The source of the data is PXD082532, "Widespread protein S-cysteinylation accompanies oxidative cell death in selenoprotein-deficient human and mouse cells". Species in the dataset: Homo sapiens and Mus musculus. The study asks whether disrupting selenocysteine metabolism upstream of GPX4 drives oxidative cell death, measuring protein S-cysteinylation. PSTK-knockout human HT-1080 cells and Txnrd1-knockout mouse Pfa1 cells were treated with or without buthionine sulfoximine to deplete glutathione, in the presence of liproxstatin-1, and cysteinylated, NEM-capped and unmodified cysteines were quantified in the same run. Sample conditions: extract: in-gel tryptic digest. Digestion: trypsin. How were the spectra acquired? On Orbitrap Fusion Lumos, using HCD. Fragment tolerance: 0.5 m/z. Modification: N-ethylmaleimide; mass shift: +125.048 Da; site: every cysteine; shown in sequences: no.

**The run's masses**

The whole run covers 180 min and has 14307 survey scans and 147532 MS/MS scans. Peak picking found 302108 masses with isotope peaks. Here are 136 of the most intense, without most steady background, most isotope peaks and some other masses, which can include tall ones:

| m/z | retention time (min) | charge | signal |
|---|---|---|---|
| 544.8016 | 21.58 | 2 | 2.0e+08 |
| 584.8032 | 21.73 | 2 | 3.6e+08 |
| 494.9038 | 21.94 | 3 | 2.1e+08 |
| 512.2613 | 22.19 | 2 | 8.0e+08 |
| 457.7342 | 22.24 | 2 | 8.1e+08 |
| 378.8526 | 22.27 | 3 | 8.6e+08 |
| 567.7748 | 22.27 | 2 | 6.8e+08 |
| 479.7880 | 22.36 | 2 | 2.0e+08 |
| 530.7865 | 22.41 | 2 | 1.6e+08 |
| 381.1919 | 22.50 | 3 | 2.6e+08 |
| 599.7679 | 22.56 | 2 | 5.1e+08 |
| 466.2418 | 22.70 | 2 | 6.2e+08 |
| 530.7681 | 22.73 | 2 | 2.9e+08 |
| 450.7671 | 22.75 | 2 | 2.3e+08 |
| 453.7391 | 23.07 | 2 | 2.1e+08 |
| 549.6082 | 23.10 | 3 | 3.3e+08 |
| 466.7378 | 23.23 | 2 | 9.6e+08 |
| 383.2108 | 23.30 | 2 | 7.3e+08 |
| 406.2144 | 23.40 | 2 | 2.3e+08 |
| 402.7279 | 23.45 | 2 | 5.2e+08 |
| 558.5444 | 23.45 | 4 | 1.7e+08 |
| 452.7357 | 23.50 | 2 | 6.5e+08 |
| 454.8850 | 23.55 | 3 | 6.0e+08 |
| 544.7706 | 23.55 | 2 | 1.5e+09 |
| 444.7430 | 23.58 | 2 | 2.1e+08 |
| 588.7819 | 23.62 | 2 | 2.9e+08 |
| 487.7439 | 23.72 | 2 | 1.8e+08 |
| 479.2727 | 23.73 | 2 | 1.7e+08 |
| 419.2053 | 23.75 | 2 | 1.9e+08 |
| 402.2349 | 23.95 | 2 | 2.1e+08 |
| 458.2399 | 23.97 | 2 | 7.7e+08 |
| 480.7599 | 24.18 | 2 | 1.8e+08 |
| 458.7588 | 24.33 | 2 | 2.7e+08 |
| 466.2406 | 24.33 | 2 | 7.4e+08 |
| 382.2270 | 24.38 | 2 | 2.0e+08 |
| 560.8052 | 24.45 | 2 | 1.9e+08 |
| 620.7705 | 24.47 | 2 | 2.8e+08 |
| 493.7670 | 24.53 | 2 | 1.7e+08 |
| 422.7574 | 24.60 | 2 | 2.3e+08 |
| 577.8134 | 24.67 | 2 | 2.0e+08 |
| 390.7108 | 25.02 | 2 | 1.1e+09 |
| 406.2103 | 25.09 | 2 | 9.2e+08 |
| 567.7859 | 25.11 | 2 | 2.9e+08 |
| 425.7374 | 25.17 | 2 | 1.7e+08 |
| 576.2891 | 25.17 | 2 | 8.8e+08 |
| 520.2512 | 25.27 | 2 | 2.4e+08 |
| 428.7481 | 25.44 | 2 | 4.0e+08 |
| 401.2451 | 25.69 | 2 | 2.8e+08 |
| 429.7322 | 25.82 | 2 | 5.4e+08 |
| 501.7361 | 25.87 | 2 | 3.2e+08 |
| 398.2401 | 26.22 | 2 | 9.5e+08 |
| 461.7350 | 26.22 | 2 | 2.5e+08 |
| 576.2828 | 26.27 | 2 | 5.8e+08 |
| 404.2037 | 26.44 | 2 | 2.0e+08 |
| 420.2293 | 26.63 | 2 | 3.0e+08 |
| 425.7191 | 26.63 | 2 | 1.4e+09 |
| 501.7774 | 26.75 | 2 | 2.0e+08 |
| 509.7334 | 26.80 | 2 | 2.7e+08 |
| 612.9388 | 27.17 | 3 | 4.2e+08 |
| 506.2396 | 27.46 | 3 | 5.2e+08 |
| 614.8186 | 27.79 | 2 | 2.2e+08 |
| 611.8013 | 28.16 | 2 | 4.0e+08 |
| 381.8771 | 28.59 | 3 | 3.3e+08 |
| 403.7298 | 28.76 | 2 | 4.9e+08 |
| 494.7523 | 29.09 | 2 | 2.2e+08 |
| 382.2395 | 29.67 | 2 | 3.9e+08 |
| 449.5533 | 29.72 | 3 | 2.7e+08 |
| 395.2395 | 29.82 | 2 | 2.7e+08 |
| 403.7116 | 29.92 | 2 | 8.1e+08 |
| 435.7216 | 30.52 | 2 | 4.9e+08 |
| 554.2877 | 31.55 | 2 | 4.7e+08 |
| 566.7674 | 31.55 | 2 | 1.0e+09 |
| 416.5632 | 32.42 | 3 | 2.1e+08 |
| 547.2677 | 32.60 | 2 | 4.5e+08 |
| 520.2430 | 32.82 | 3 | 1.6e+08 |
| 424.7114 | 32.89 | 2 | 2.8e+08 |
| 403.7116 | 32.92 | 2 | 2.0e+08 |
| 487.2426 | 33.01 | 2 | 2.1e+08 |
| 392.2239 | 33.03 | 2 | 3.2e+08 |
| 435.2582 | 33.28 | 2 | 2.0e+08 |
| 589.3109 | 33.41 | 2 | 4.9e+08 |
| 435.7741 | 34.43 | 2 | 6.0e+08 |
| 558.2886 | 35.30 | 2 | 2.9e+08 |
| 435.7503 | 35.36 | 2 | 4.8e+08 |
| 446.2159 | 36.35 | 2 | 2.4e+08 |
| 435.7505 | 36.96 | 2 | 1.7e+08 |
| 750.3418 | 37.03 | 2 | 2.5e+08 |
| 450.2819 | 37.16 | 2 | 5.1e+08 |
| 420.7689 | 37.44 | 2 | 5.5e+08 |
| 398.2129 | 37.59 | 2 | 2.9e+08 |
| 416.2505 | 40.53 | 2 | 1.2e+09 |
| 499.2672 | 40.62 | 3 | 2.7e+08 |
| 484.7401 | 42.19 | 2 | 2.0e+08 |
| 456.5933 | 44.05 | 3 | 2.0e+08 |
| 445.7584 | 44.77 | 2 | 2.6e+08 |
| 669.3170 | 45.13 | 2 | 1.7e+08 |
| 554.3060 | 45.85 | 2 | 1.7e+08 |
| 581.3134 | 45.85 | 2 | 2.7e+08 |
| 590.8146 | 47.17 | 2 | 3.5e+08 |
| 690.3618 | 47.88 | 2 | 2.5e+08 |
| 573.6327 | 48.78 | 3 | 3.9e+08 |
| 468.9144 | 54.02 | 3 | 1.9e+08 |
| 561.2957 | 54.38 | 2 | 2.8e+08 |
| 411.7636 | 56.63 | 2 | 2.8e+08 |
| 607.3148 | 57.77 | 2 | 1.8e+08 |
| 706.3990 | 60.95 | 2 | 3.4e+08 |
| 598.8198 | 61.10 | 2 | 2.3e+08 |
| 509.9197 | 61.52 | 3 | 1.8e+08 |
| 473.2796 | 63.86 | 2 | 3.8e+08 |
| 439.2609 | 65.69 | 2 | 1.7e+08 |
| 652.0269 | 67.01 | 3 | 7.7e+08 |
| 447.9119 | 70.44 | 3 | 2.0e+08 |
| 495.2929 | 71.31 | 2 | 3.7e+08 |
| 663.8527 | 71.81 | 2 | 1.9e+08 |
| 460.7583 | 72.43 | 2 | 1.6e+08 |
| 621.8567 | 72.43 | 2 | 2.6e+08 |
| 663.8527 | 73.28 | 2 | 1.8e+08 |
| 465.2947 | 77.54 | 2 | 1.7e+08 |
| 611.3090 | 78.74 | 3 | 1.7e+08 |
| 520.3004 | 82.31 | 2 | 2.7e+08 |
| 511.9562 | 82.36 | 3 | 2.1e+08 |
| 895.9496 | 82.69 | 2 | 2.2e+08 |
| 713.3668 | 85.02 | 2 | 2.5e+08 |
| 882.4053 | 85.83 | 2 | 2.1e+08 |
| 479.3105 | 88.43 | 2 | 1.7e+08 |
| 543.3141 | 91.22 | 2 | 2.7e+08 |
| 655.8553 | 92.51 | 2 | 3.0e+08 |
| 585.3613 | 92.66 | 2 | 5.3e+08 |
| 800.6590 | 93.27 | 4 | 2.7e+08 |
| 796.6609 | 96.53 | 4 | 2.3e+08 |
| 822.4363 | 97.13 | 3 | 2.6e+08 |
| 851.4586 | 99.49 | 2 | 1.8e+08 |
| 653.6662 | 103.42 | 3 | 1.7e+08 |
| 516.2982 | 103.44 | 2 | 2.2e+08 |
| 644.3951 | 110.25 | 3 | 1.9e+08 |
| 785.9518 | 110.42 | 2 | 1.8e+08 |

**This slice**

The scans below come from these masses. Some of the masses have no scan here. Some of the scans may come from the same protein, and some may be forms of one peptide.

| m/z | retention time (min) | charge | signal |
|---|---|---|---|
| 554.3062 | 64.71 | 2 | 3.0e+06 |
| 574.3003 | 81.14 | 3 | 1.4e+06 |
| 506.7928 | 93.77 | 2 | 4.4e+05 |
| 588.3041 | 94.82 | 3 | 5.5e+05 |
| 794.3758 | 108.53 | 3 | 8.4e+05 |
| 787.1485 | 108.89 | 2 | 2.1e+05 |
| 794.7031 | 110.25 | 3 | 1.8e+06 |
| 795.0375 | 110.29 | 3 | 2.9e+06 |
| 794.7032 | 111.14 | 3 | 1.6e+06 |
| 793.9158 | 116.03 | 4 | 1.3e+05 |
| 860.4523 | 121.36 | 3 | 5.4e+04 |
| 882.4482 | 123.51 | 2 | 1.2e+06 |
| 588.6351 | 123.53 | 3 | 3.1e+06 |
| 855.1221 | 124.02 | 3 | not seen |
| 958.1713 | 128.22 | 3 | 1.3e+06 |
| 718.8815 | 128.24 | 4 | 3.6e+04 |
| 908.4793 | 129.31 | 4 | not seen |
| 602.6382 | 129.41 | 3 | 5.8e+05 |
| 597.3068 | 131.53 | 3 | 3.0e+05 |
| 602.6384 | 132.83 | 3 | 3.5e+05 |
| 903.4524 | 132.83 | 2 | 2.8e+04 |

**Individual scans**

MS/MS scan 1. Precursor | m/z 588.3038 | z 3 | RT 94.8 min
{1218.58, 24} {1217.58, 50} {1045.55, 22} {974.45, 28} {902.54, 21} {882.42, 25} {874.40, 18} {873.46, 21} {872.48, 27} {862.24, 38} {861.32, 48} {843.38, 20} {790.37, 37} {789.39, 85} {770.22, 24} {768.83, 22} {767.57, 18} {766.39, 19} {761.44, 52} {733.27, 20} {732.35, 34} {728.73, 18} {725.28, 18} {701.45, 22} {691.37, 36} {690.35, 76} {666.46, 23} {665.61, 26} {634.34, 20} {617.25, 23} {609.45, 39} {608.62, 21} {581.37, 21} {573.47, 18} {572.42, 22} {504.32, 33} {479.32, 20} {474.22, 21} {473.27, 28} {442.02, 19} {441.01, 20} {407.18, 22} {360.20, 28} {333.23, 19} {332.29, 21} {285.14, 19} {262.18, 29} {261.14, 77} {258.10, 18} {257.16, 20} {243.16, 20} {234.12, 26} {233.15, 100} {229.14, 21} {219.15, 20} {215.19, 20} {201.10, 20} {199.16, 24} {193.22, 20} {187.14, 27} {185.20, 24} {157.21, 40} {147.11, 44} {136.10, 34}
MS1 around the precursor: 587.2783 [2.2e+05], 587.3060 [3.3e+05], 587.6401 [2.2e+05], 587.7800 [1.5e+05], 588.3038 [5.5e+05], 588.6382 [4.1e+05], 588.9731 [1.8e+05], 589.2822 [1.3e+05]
Explained peaks: y1 = 147.11, y3 = 332.29, y5 = 504.32, y6 = 617.25, y7 = 732.35, y8 = 861.32, y9 = 974.45, y13^2+ = 701.45, b1 = 199.16, b5 = 690.35, b6 = 789.39, b7 = 902.54, y2-18 = 257.16, y8-18 = 843.38, a6 = 761.44, Y immonium = 136.10, b5 isotope = 691.37, y7 isotope = 733.27, b6 isotope = 790.37
Peptide: [Acetyl]-RYTLNVLEDLGDGQK
Assignment confidence: favoured
Other candidates: none found
Protein: Plastin-3 (PLS3, P13797, Homo sapiens), if the peptide is right

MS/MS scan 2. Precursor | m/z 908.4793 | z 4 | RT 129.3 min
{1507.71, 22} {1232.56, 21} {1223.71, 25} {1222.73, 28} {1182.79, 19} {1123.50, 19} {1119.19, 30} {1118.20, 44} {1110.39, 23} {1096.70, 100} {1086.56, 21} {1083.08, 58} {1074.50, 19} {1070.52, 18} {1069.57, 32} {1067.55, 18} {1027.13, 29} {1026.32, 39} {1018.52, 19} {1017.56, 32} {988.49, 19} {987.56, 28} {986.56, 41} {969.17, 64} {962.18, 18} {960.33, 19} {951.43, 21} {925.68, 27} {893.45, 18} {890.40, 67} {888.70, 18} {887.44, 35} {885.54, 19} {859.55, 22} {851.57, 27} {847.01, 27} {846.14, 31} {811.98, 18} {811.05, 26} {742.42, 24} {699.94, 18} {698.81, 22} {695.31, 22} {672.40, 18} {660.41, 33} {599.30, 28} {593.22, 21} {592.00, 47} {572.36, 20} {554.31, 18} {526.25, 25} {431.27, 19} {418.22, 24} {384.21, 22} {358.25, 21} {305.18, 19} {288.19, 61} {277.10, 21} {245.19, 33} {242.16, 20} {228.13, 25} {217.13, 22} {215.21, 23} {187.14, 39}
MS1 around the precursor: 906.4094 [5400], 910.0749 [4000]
Explained peaks: y2 = 288.19, y6 = 660.41, y8 = 887.44, y9 = 986.56, y11 = 1222.73, y13 = 1507.71, y14^2+ = 811.05, y16^2+ = 890.40, y17^2+ = 925.68, y18^2+ = 969.17, y19^2+ = 1026.32, y21^2+ = 1118.20, b2 = 215.21, b5 = 572.36, y10-18 = 1067.55, b5-18 = 554.31, a2 = 187.14, a4 = 431.27, y9 isotope = 987.56, y11 isotope = 1223.71
Peptide: LTPFIIQENLNLALNSASAIGCHVVNIGAEDLR
Assignment confidence: secure
Other candidates: none found
Protein: Plastin-3 (PLS3, P13797, Homo sapiens)

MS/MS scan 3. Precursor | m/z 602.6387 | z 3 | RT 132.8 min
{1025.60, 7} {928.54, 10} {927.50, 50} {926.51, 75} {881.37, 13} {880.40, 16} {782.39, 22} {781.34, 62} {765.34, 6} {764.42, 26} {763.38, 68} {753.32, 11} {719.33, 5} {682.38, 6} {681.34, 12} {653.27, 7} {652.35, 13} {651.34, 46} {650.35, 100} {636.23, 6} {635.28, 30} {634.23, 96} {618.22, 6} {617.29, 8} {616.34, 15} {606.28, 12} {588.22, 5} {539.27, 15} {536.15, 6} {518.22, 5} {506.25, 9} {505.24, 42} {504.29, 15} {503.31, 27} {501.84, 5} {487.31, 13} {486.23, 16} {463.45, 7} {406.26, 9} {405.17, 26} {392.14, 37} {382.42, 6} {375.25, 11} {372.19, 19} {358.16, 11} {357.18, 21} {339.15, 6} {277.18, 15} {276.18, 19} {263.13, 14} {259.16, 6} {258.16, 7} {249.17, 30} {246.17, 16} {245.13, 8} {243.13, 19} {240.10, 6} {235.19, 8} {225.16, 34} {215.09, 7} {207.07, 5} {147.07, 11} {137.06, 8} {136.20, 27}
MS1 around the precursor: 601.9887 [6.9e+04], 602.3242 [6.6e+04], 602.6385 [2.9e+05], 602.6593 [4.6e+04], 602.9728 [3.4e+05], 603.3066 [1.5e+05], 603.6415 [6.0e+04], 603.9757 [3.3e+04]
Explained peaks: y1 = 147.07, y2 = 246.17, y3 = 375.25, y4 = 503.31, y5 = 650.35, y6 = 763.38, y6^2+ = 382.42, y7 = 926.51, y8 = 1025.60, b2 = 243.13, b4 = 505.24, b5 = 634.23, b6 = 781.34, b7 = 880.40, y3-18 = 357.18, y4-17 = 486.23, b2-18 = 225.16, b3-18 = 372.19, b5-18 = 616.34, a2 = 215.09, a5 = 606.28, a6 = 753.32, Y immonium = 136.20, b4 isotope = 506.25, b5-18 isotope = 617.29, b5 isotope = 635.28, y6 isotope = 764.42, y7 isotope = 927.50
Peptide: [Acetyl]-ISFDEFVYIFQEVK
Assignment confidence: probable
Other candidates: none found
Protein: Plastin-3 (PLS3, P13797, Homo sapiens)

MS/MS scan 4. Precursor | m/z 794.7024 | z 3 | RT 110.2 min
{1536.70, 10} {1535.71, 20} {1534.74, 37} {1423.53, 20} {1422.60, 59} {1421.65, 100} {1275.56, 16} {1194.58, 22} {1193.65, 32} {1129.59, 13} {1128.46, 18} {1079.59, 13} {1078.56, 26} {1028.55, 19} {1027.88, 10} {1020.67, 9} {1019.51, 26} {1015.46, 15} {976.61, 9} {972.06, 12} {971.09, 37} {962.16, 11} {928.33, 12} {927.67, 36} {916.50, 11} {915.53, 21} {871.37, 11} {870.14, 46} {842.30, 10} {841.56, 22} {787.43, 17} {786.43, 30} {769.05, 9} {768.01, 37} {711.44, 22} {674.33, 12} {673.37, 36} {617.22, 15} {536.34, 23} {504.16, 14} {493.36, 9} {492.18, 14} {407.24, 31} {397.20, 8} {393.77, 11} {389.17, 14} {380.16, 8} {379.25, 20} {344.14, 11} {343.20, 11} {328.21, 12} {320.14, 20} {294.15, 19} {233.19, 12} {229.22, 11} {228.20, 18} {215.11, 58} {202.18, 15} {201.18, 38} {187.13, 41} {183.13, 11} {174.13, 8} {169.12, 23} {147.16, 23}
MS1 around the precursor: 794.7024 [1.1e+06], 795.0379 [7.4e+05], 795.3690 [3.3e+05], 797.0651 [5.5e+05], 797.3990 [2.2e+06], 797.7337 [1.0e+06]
Explained peaks: y1 = 147.16, y2 = 294.15, y3 = 407.24, y4 = 536.34, y5 = 673.37, y6 = 786.43, y6^2+ = 393.77, y7 = 915.53, y8 = 1078.56, y9 = 1193.65, y10 = 1421.65, y10^2+ = 711.44, y11 = 1534.74, y11^2+ = 768.01, y12^2+ = 841.56, y13^2+ = 870.14, y14^2+ = 927.67, y15^2+ = 971.09, y16^2+ = 1027.88, b2 = 215.11, b3 = 328.21, y3-18 = 389.17, y15-18^2+ = 962.16, a2 = 187.13, y5 isotope = 674.33, y6 isotope = 787.43, y7 isotope = 916.50, y8 isotope = 1079.59, y9 isotope = 1194.58, y10 isotope = 1422.60, y11 isotope = 1535.71
Peptide: VDLNSN[Deamidated]GFICDYELHELFK
Assignment confidence: probable
Other candidates: none found
Protein: Plastin-3 (PLS3, P13797, Homo sapiens)

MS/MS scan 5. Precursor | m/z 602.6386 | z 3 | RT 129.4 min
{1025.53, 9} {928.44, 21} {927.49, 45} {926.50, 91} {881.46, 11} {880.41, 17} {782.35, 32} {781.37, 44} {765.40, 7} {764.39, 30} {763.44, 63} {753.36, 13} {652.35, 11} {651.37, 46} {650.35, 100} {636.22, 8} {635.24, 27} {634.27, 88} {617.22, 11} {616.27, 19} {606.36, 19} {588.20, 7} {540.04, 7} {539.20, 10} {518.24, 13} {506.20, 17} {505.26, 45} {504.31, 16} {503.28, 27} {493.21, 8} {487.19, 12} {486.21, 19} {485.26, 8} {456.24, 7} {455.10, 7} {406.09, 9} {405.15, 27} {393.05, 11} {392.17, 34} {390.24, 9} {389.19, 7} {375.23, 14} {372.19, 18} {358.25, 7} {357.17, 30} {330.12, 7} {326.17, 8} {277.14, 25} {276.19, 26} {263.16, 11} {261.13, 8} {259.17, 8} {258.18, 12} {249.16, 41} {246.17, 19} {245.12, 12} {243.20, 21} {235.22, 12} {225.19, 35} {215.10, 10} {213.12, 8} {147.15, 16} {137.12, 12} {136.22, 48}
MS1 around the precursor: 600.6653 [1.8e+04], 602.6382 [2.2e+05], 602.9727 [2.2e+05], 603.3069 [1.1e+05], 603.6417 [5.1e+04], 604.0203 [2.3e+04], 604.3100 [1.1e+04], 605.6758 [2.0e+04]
The same precursor as scan 3, but 3 min earlier. The peaks in common include that scan's y1, y2, y3, y4, y5, y6, y7 and y8.
Explained peaks: y1 = 147.15, y2 = 246.17, y3 = 375.23, y4 = 503.28, y5 = 650.35, y6 = 763.44, y7 = 926.50, y8 = 1025.53, b2 = 243.20, b3 = 390.24, b4 = 505.26, b5 = 634.27, b6 = 781.37, b7 = 880.41, y3-18 = 357.17, y4-18 = 485.26, y4-17 = 486.21, b2-18 = 225.19, b3-18 = 372.19, b5-18 = 616.27, a2 = 215.10, a6 = 753.36, Y immonium = 136.22, b4 isotope = 506.20, b5 isotope = 635.24, y6 isotope = 764.39, b7 isotope = 881.46, y7 isotope = 927.49
Peptide: [Acetyl]-ISFDEFVYIFQEVK
Assignment confidence: probable
Other candidates: none found
Protein: Plastin-3 (PLS3, P13797, Homo sapiens)

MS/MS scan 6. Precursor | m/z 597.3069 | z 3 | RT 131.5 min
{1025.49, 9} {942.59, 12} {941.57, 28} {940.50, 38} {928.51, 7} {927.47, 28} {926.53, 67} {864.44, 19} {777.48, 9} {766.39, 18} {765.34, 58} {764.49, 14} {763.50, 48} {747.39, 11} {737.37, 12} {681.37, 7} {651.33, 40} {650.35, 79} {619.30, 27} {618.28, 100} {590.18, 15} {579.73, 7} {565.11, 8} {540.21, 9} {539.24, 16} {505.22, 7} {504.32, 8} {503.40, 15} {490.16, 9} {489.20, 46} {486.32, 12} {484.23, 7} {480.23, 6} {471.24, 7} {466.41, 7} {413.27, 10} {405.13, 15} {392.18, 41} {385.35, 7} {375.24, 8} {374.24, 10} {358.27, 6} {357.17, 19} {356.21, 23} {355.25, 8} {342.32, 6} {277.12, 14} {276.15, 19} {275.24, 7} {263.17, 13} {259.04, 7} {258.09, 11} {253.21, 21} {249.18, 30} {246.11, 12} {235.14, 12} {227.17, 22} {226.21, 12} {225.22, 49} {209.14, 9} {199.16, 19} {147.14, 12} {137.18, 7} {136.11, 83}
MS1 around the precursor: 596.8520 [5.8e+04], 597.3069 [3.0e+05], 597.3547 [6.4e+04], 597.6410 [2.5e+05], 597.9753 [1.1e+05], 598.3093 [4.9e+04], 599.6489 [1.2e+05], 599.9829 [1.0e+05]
Against scan 5, this peptide measures about 16.00 Da lighter. Shared peaks include scan 5's y1, y2, y4, y5, y6, y7 and y8. Shifted by that mass: scan 5's b2 to 227.17, b3 to 374.24, b4 to 489.20, b5 to 618.28, b6 to 765.34.
Explained peaks: y1 = 147.14, y2 = 246.11, y4 = 503.40, y5 = 650.35, y6 = 763.50, y7 = 926.53, y8 = 1025.49, b2 = 227.17, b3 = 374.24, b4 = 489.20, b5 = 618.28, b6 = 765.34, b7 = 864.44, b2-18 = 209.14, b3-18 = 356.21, b4-18 = 471.24, b6-18 = 747.39, a2 = 199.16, a6 = 737.37, Y immonium = 136.11, b4 isotope = 490.16, b5 isotope = 619.30, y6 isotope = 764.49, b6 isotope = 766.39, y7 isotope = 927.47
Peptide: [Delta:H(2)C(2)]-ISFDEFVYIFQEVK
Assignment confidence: probable
Other candidates: none found
Protein: Plastin-3 (PLS3, P13797, Homo sapiens)

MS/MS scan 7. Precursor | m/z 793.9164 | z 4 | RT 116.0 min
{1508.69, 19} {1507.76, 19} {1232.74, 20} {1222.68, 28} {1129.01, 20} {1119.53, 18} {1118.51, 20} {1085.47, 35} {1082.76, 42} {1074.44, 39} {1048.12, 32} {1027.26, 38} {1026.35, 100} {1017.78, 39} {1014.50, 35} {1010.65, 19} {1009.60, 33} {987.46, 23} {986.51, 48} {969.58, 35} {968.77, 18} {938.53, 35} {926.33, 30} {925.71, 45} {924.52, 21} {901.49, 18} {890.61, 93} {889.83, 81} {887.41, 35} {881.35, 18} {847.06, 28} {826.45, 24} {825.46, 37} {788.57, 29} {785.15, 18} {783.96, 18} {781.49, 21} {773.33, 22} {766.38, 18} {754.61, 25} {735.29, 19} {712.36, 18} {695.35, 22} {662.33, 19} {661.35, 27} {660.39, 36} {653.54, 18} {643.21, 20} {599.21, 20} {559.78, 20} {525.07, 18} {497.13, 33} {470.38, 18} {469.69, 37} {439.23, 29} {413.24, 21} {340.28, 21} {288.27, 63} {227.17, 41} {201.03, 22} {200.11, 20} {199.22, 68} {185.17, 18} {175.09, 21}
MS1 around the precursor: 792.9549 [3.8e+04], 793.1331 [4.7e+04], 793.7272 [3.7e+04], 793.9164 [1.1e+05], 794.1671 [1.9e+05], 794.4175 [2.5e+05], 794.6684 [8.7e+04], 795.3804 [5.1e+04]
Compared with scan 2, this peptide measures about 458.25 Da lighter. The peaks in common include scan 2's y6, y8, y9, y11, y13, y17^2+, y19^2+ and y21^2+.
Explained peaks: y1 = 175.09, y2 = 288.27, y6 = 660.39, y7 = 773.33, y8 = 887.41, y9 = 986.51, y10 = 1085.47, y11 = 1222.68, y13 = 1507.76, y13^2+ = 754.61, y16^2+ = 889.83, y17^2+ = 925.71, y19^2+ = 1026.35, y20^2+ = 1082.76, y21^2+ = 1118.51, b2 = 227.17, b7 = 825.46, b7^2+ = 413.24, b8 = 938.53, b9 = 1009.60, a2 = 199.22, b7 isotope = 826.45, y9 isotope = 987.46, b9 isotope = 1010.65, y13 isotope = 1508.69
Peptide: IIQENLNLALNSASAIGCHVVNIGAEDLR
Assignment confidence: secure
Other candidates: none found
Protein: Plastin-3 (PLS3, P13797, Homo sapiens)

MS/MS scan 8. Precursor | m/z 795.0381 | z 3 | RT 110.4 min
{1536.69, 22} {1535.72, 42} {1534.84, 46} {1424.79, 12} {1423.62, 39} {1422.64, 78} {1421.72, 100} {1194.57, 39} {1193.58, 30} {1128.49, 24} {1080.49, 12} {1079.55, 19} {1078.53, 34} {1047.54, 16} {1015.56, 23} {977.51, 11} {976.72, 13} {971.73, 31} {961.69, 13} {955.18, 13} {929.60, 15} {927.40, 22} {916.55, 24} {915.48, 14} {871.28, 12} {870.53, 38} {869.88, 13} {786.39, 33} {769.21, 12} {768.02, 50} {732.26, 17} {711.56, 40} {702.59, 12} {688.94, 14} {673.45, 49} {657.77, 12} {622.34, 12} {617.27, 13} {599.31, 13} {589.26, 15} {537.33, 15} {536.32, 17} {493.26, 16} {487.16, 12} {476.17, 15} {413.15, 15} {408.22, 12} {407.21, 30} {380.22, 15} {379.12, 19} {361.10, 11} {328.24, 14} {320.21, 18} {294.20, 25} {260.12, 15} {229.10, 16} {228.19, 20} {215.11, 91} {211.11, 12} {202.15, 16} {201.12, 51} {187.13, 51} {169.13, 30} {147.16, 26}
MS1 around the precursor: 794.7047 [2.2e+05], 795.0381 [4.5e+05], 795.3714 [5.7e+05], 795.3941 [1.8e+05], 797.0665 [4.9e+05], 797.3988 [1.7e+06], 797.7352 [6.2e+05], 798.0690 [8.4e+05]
Explained peaks: y1 = 147.16, y2 = 294.20, y3 = 407.21, y4 = 536.32, y5 = 673.45, y6 = 786.39, y7 = 915.48, y8 = 1078.53, y9 = 1193.58, y10 = 1421.72, y10^2+ = 711.56, y11 = 1534.84, y11^2+ = 768.02, y13^2+ = 869.88, y14^2+ = 927.40, b2 = 215.11, b3 = 328.24, a2 = 187.13, y3 isotope = 408.22, y8 isotope = 1079.55, y10 isotope = 1422.64, y11 isotope = 1535.72
Peptide: VDLNSN[Deamidated]GFICDYELHELFK picked at isotope +1
Assignment confidence: probable
Other candidates: none found
Protein: Plastin-3 (PLS3, P13797, Homo sapiens)

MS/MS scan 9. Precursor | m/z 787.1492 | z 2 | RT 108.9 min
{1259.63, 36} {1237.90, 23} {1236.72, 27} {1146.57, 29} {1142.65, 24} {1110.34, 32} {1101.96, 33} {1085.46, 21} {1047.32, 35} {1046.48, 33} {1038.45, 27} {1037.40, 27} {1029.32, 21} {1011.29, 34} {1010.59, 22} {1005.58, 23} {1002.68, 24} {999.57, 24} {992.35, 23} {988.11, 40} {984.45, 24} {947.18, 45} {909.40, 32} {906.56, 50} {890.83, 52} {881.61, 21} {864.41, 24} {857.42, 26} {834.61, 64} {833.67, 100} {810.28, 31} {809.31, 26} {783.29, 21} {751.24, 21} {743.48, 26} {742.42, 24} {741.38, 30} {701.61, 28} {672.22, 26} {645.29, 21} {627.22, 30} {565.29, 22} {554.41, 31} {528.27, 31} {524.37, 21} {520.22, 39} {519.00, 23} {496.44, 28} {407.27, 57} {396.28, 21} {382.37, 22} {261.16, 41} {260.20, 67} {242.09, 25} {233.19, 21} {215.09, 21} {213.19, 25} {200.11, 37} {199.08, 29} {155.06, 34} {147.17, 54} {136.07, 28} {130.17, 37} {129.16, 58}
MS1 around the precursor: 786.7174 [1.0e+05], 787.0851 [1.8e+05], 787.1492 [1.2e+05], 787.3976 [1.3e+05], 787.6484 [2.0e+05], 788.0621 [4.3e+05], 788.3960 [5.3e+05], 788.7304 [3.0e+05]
Explained peaks: no assignments
Peptide: unknown

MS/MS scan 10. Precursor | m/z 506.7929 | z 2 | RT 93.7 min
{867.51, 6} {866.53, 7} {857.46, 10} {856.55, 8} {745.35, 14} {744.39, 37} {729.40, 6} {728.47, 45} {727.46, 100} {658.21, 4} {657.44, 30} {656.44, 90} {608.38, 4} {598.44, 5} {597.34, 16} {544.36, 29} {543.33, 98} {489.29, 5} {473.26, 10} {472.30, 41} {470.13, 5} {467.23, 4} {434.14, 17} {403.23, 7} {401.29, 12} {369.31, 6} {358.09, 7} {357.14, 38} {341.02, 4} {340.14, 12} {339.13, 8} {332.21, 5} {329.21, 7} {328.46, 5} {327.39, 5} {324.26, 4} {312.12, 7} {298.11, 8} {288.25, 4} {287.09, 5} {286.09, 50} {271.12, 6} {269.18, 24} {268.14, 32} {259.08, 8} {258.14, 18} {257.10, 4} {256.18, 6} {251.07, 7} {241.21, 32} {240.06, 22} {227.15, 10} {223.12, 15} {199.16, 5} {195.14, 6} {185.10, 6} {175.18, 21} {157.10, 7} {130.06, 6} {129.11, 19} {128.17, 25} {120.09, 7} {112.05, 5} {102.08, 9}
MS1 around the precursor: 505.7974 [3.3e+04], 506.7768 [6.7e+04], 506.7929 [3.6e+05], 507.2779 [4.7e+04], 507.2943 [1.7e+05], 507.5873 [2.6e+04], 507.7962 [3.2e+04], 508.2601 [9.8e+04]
Explained peaks: y1 = 175.18, y3 = 401.29, y4 = 472.30, y5 = 543.33, y6 = 656.44, y7 = 727.46, y8 = 856.55, b2 = 286.09, b3 = 357.14, b4 = 470.13, y2-17 = 271.12, b2-18 = 268.14, b3-18 = 339.13, b3-17 = 340.14, a2 = 258.14, b3 isotope = 358.09, y4 isotope = 473.26, y5 isotope = 544.36, y6 isotope = 657.44, y7 isotope = 728.47
Peptide: [Acetyl]-NEALAALLR
Assignment confidence: favoured
Other candidates: none found
Protein: Plastin-3 (PLS3, P13797, Homo sapiens), if the peptide is right

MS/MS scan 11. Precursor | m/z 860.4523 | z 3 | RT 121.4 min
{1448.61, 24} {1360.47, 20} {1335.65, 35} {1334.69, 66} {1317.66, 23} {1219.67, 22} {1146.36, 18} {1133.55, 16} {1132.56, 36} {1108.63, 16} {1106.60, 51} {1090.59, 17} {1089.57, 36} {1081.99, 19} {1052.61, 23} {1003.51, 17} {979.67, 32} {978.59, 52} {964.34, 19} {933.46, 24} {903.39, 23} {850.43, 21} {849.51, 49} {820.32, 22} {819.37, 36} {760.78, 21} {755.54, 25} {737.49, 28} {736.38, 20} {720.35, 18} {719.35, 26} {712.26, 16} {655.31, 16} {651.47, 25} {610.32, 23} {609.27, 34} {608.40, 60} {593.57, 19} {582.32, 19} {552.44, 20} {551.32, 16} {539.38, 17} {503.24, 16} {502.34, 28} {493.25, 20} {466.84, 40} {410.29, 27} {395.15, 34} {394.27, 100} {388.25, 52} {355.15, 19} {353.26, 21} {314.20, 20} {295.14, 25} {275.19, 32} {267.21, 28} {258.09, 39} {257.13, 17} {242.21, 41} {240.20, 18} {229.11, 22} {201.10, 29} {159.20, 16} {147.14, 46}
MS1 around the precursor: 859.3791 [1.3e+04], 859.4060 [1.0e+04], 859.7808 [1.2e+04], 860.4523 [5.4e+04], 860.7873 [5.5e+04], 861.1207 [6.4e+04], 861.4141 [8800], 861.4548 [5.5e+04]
Explained peaks: y1 = 147.14, y2 = 275.19, y3 = 388.25, y4 = 551.32, y5 = 608.40, y6 = 736.38, y7 = 849.51, y8 = 978.59, y9 = 1106.60, y10 = 1219.67, y11 = 1334.69, b2 = 295.14, b3 = 394.27, b4 = 493.25, b6 = 651.47, b8 = 819.37, b9^2+ = 466.84, b10 = 1003.51, b10^2+ = 502.34, b11 = 1132.56, b14^2+ = 737.49, y2-18 = 257.13, y6-17 = 719.35, y9-17 = 1089.57, y11-17 = 1317.66, b3 isotope = 395.15, b8 isotope = 820.32, y7 isotope = 850.43, y8 isotope = 979.67, y9-17 isotope = 1090.59, b11 isotope = 1133.55, y11 isotope = 1335.65
Peptide: M[Oxidation]FVVTGPALAEIDLQELQGYLQK
Assignment confidence: secure
Other candidates: none found
Protein: Anaphase-promoting complex subunit 2 (ANAPC2, Q9UJX6, Homo sapiens)

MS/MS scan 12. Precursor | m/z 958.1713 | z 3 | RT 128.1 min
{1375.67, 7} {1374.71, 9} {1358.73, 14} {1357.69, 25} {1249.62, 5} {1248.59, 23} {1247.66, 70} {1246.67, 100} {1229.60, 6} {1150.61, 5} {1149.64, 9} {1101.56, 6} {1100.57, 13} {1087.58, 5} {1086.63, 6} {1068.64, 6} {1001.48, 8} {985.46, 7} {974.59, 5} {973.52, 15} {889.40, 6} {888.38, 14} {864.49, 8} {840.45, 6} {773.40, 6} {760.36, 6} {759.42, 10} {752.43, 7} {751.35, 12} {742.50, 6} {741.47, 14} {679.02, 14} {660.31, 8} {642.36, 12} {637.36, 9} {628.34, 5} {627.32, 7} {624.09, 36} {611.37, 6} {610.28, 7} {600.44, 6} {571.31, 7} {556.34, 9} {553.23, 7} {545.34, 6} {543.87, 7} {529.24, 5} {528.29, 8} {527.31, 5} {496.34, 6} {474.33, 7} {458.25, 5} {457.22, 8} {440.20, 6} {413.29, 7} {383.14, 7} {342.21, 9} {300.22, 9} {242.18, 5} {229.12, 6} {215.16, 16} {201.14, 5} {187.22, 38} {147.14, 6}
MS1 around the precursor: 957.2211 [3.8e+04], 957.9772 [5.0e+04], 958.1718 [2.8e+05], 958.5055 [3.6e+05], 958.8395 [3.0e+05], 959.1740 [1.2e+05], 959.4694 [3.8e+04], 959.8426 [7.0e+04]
Explained peaks: y1 = 147.14, y4 = 474.33, y5 = 637.36, y6 = 751.35, y7 = 864.49, y9 = 1149.64, y10 = 1246.67, y10^2+ = 624.09, y11 = 1374.71, b2 = 215.16, b7 = 660.31, b8 = 759.42, b10 = 973.52, b11 = 1086.63, y2-17 = 229.12, y3-17 = 342.21, y4-17 = 457.22, y10-17 = 1229.60, y11-17 = 1357.69, b6-18 = 571.31, b7-18 = 642.36, b8-18 = 741.47, b9-18 = 840.45, b11-18 = 1068.64, a2 = 187.22, b8-18 isotope = 742.50, y6 isotope = 752.43, b8 isotope = 760.36, b10 isotope = 974.59, y9 isotope = 1150.61, y10 isotope = 1247.66, y11-17 isotope = 1358.73, y11 isotope = 1375.67
Peptide: TISSSLAVVDLIDAIQPGCINYDLVK
Assignment confidence: secure
Other candidates: none found
Protein: Plastin-3 (PLS3, P13797, Homo sapiens)

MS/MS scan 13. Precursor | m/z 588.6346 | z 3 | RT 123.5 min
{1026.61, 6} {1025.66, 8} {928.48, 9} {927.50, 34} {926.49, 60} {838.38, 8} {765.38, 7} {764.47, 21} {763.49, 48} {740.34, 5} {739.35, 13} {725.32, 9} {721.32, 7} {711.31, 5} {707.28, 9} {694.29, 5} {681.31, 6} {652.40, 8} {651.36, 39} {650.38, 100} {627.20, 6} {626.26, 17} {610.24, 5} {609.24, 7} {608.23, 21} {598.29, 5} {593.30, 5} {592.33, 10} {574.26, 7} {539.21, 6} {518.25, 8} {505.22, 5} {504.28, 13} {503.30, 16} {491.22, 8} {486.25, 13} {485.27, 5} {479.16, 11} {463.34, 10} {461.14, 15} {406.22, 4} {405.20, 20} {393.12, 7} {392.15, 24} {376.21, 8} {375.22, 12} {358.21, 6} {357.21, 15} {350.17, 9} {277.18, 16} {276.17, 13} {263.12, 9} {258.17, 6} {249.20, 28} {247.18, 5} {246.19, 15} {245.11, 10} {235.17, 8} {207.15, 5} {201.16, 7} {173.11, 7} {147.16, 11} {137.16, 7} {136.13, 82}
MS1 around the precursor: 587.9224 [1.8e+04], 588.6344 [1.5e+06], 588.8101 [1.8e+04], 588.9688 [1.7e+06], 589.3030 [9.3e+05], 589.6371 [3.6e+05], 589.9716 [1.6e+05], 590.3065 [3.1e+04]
Relative to scan 6, the neutral mass is about 26.02 Da lighter. The peaks in common include that scan's y1, y2, y4, y5, y6, y7 and y8. Shifted by that mass: that scan's b2 to 201.16, b4 to 463.34, b5 to 592.33, b6 to 739.35, b7 to 838.38.
Explained peaks: y1 = 147.16, y2 = 246.19, y3 = 375.22, y4 = 503.30, y5 = 650.38, y6 = 763.49, y7 = 926.49, y8 = 1025.66, b2 = 201.16, b4 = 463.34, b5 = 592.33, b6 = 739.35, b7 = 838.38, y3-18 = 357.21, y4-18 = 485.27, y4-17 = 486.25, b5-18 = 574.26, b6-18 = 721.32, a2 = 173.11, a6 = 711.31, Y immonium = 136.13, b5 isotope = 593.30, b6 isotope = 740.34, y6 isotope = 764.47, y7 isotope = 927.50, y8 isotope = 1026.61
Peptide: ISFDEFVYIFQEVK
Assignment confidence: secure
Other candidates: none found
Protein: Plastin-3 (PLS3, P13797, Homo sapiens)

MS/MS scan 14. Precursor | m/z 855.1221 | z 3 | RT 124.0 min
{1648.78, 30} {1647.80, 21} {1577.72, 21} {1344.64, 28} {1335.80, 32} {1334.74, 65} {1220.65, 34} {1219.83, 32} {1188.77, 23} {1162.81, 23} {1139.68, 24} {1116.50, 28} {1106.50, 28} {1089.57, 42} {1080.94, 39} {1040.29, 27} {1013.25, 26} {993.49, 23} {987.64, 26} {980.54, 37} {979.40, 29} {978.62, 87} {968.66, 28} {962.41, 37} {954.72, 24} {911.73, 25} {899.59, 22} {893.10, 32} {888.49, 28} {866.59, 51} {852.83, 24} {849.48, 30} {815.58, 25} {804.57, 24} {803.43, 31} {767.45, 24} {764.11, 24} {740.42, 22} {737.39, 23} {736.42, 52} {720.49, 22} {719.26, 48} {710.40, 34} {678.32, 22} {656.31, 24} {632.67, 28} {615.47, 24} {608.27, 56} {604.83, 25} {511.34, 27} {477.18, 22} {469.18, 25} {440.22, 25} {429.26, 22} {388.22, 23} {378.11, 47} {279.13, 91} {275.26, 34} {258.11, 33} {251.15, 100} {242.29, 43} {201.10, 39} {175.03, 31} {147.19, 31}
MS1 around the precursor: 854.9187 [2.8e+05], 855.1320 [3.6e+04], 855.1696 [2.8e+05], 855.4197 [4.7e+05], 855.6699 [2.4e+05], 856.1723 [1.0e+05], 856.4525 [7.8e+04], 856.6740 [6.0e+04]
Relative to scan 11, the neutral mass is about 15.99 Da lighter. Recurring here: scan 11's y2, y3, y5, y6, y7, y9, y10 and y11. Shifted by that mass: that scan's b2 to 279.13, b3 to 378.11, b4 to 477.18, b8 to 803.43, b10 to 987.64.
Explained peaks: y1 = 147.19, y2 = 275.26, y3 = 388.22, y5 = 608.27, y6 = 736.42, y7 = 849.48, y9 = 1106.50, y10 = 1219.83, y11 = 1334.74, y14 = 1647.80, y18^2+ = 993.49, b2 = 279.13, b3 = 378.11, b4 = 477.18, b8 = 803.43, b10 = 987.64, b11 = 1116.50, b12^2+ = 615.47, b13 = 1344.64, y9-17 = 1089.57, y14-18^2+ = 815.58, a2 = 251.15, a9 = 888.49, y8 or b18^2+ = 978.62, y6 isotope = 737.39, y11 isotope = 1335.80
Peptide: MFVVTGPALAEIDLQELQGYLQK
Assignment confidence: secure
Other candidates: none found
Protein: Anaphase-promoting complex subunit 2 (ANAPC2, Q9UJX6, Homo sapiens)

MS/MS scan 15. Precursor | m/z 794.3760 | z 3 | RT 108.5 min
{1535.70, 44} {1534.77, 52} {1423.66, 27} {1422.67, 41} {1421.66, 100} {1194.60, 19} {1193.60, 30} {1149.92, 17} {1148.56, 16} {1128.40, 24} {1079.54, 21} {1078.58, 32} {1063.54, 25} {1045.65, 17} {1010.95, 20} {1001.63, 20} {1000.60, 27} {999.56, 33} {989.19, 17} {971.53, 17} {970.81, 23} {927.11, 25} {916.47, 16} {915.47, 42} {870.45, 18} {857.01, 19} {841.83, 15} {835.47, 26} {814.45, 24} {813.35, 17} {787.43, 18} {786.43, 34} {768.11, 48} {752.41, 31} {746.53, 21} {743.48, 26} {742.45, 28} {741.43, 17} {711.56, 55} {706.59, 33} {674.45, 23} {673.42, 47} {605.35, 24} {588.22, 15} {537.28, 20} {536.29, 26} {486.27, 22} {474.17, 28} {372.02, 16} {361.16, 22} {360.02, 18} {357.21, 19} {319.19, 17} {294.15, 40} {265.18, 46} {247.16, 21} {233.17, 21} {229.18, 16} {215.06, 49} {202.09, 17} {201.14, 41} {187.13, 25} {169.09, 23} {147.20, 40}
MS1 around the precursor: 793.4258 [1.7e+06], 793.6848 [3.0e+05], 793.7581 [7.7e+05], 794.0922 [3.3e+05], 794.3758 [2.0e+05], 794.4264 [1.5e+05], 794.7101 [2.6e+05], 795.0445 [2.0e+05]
Against scan 4, this peptide measures about 0.98 Da lighter. Recurring here: that scan's y8, y9, y10, y10^2+, y11, y11^2+, y12^2+ and y15^2+.
Explained peaks: y1 = 147.20, y2 = 294.15, y4 = 536.29, y5 = 673.42, y6 = 786.43, y7 = 915.47, y8 = 1078.58, y9 = 1193.60, y10 = 1421.66, y10^2+ = 711.56, y11 = 1534.77, y11^2+ = 768.11, y12^2+ = 841.83, y14^2+ = 927.11, y15^2+ = 970.81, b2 = 215.06, b5^2+ = 265.18, a2 = 187.13, y5 isotope = 674.45, y6 isotope = 787.43, y7 isotope = 916.47, y8 isotope = 1079.54, y9 isotope = 1194.60, y10 isotope = 1422.67, y11 isotope = 1535.70
Peptide: VDLNSNGFICDYELHELFK
Assignment confidence: secure
Other candidates: none found
Protein: Plastin-3 (PLS3, P13797, Homo sapiens)

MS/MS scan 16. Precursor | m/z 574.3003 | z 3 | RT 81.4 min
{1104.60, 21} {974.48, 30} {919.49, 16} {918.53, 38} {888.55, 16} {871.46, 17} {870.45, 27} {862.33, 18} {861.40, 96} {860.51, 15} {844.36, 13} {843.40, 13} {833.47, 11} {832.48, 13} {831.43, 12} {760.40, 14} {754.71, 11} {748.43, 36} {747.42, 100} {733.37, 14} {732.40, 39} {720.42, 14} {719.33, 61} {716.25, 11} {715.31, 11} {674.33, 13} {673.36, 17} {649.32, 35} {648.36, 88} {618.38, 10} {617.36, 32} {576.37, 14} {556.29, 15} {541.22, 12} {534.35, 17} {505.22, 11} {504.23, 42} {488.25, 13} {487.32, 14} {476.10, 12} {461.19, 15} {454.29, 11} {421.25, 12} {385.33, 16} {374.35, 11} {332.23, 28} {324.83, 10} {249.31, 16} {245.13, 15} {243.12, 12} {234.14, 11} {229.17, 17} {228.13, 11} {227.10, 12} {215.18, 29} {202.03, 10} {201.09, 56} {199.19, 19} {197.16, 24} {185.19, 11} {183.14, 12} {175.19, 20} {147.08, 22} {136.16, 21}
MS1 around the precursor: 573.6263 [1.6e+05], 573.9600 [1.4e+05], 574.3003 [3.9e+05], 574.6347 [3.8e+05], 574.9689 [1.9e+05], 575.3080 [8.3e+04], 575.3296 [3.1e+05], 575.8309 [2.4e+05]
Explained peaks: y1 = 147.08, y3 = 332.23, y5 = 504.23, y6 = 617.36, y7 = 732.40, y8 = 861.40, y9 = 974.48, b3 = 421.25, b4 = 534.35, b5 = 648.36, b5^2+ = 324.83, b6 = 747.42, b6^2+ = 374.35, b7 = 860.51, b9 = 1104.60, y8-17 = 844.36, Y immonium = 136.16, y5 isotope = 505.22, y6 isotope = 618.38, b5 isotope = 649.32, y7 isotope = 733.37, b6 isotope = 748.43, y8 isotope = 862.33
Peptide: RYTLNVLEDLGDGQK
Assignment confidence: secure
Other candidates: none found
Protein: Plastin-3 (PLS3, P13797, Homo sapiens)

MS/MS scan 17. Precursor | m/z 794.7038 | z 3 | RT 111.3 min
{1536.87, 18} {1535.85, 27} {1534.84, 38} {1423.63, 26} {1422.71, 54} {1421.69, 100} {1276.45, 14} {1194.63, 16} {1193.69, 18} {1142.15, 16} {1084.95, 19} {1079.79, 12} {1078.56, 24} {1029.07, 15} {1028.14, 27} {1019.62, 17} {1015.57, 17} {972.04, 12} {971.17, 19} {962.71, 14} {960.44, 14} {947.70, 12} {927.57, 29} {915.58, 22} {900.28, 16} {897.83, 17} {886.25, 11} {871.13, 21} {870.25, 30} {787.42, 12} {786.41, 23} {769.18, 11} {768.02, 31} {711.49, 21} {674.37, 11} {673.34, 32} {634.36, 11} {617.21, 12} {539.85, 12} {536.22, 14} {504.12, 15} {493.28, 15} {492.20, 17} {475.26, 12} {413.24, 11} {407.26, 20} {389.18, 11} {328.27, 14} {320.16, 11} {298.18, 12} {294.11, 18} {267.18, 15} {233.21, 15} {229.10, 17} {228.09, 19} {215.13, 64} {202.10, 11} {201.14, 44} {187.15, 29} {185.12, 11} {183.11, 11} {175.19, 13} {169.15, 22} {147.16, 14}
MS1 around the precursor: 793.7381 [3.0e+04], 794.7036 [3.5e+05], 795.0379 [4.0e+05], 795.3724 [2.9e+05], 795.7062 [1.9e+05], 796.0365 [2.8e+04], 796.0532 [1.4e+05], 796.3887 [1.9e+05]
The same precursor as scan 4. The peaks in common include that scan's y10, y10^2+, y11, y11^2+, y13^2+, y14^2+, y15^2+ and y16^2+.
Explained peaks: y1 = 147.16, y2 = 294.11, y3 = 407.26, y4 = 536.22, y5 = 673.34, y6 = 786.41, y7 = 915.58, y8 = 1078.56, y8^2+ = 539.85, y9 = 1193.69, y10 = 1421.69, y10^2+ = 711.49, y11 = 1534.84, y11^2+ = 768.02, y13^2+ = 870.25, y14^2+ = 927.57, y15^2+ = 971.17, y16^2+ = 1028.14, y17^2+ = 1084.95, y18^2+ = 1142.15, b2 = 215.13, b3 = 328.27, y3-18 = 389.18, a2 = 187.15, y5 isotope = 674.37, y6 isotope = 787.42, y9 isotope = 1194.63, y10 isotope = 1422.71, y11 isotope = 1535.85
Peptide: VDLNSN[Deamidated]GFICDYELHELFK
Assignment confidence: probable
Other candidates: none found
Protein: Plastin-3 (PLS3, P13797, Homo sapiens)

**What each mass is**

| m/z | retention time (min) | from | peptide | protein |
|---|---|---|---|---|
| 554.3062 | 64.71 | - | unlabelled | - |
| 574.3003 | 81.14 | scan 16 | RYTLNVLEDLGDGQK | PLS3 |
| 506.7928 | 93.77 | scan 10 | [Acetyl]-NEALAALLR (uncertain) | PLS3, if the peptide is right |
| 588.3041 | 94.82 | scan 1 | [Acetyl]-RYTLNVLEDLGDGQK (uncertain) | PLS3, if the peptide is right |
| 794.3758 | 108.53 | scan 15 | VDLNSNGFICDYELHELFK | PLS3 |
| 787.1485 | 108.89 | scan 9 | unlabelled | - |
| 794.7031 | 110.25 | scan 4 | VDLNSN[Deamidated]GFICDYELHELFK | PLS3 |
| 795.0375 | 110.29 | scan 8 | VDLNSN[Deamidated]GFICDYELHELFK picked at isotope +1 | PLS3 |
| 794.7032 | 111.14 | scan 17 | VDLNSN[Deamidated]GFICDYELHELFK | PLS3 |
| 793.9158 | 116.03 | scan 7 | IIQENLNLALNSASAIGCHVVNIGAEDLR | PLS3 |
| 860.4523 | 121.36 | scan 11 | M[Oxidation]FVVTGPALAEIDLQELQGYLQK | ANAPC2 |
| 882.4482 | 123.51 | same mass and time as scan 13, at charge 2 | ISFDEFVYIFQEVK | PLS3 |
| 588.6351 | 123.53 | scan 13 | ISFDEFVYIFQEVK | PLS3 |
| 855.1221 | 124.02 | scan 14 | MFVVTGPALAEIDLQELQGYLQK | ANAPC2 |
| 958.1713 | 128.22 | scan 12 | TISSSLAVVDLIDAIQPGCINYDLVK | PLS3 |
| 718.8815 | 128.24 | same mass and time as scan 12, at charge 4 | TISSSLAVVDLIDAIQPGCINYDLVK | PLS3 |
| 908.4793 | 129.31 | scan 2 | LTPFIIQENLNLALNSASAIGCHVVNIGAEDLR | PLS3 |
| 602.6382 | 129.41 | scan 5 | [Acetyl]-ISFDEFVYIFQEVK | PLS3 |
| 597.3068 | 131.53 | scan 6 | [Delta:H(2)C(2)]-ISFDEFVYIFQEVK | PLS3 |
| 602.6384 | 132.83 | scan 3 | [Acetyl]-ISFDEFVYIFQEVK | PLS3 |
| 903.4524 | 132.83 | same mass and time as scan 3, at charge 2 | [Acetyl]-ISFDEFVYIFQEVK | PLS3 |

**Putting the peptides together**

- Scans 2, 3, 4, 5, 6, 7, 8, 12, 13, 15, 16 and 17: 6 peptides of Plastin-3 (PLS3, P13797, Homo sapiens). These scans cover residues 24-42, 72-85, 188-220, 504-518 and 548-573 of its 630 residues. Scans 1 and 10 may belong here too.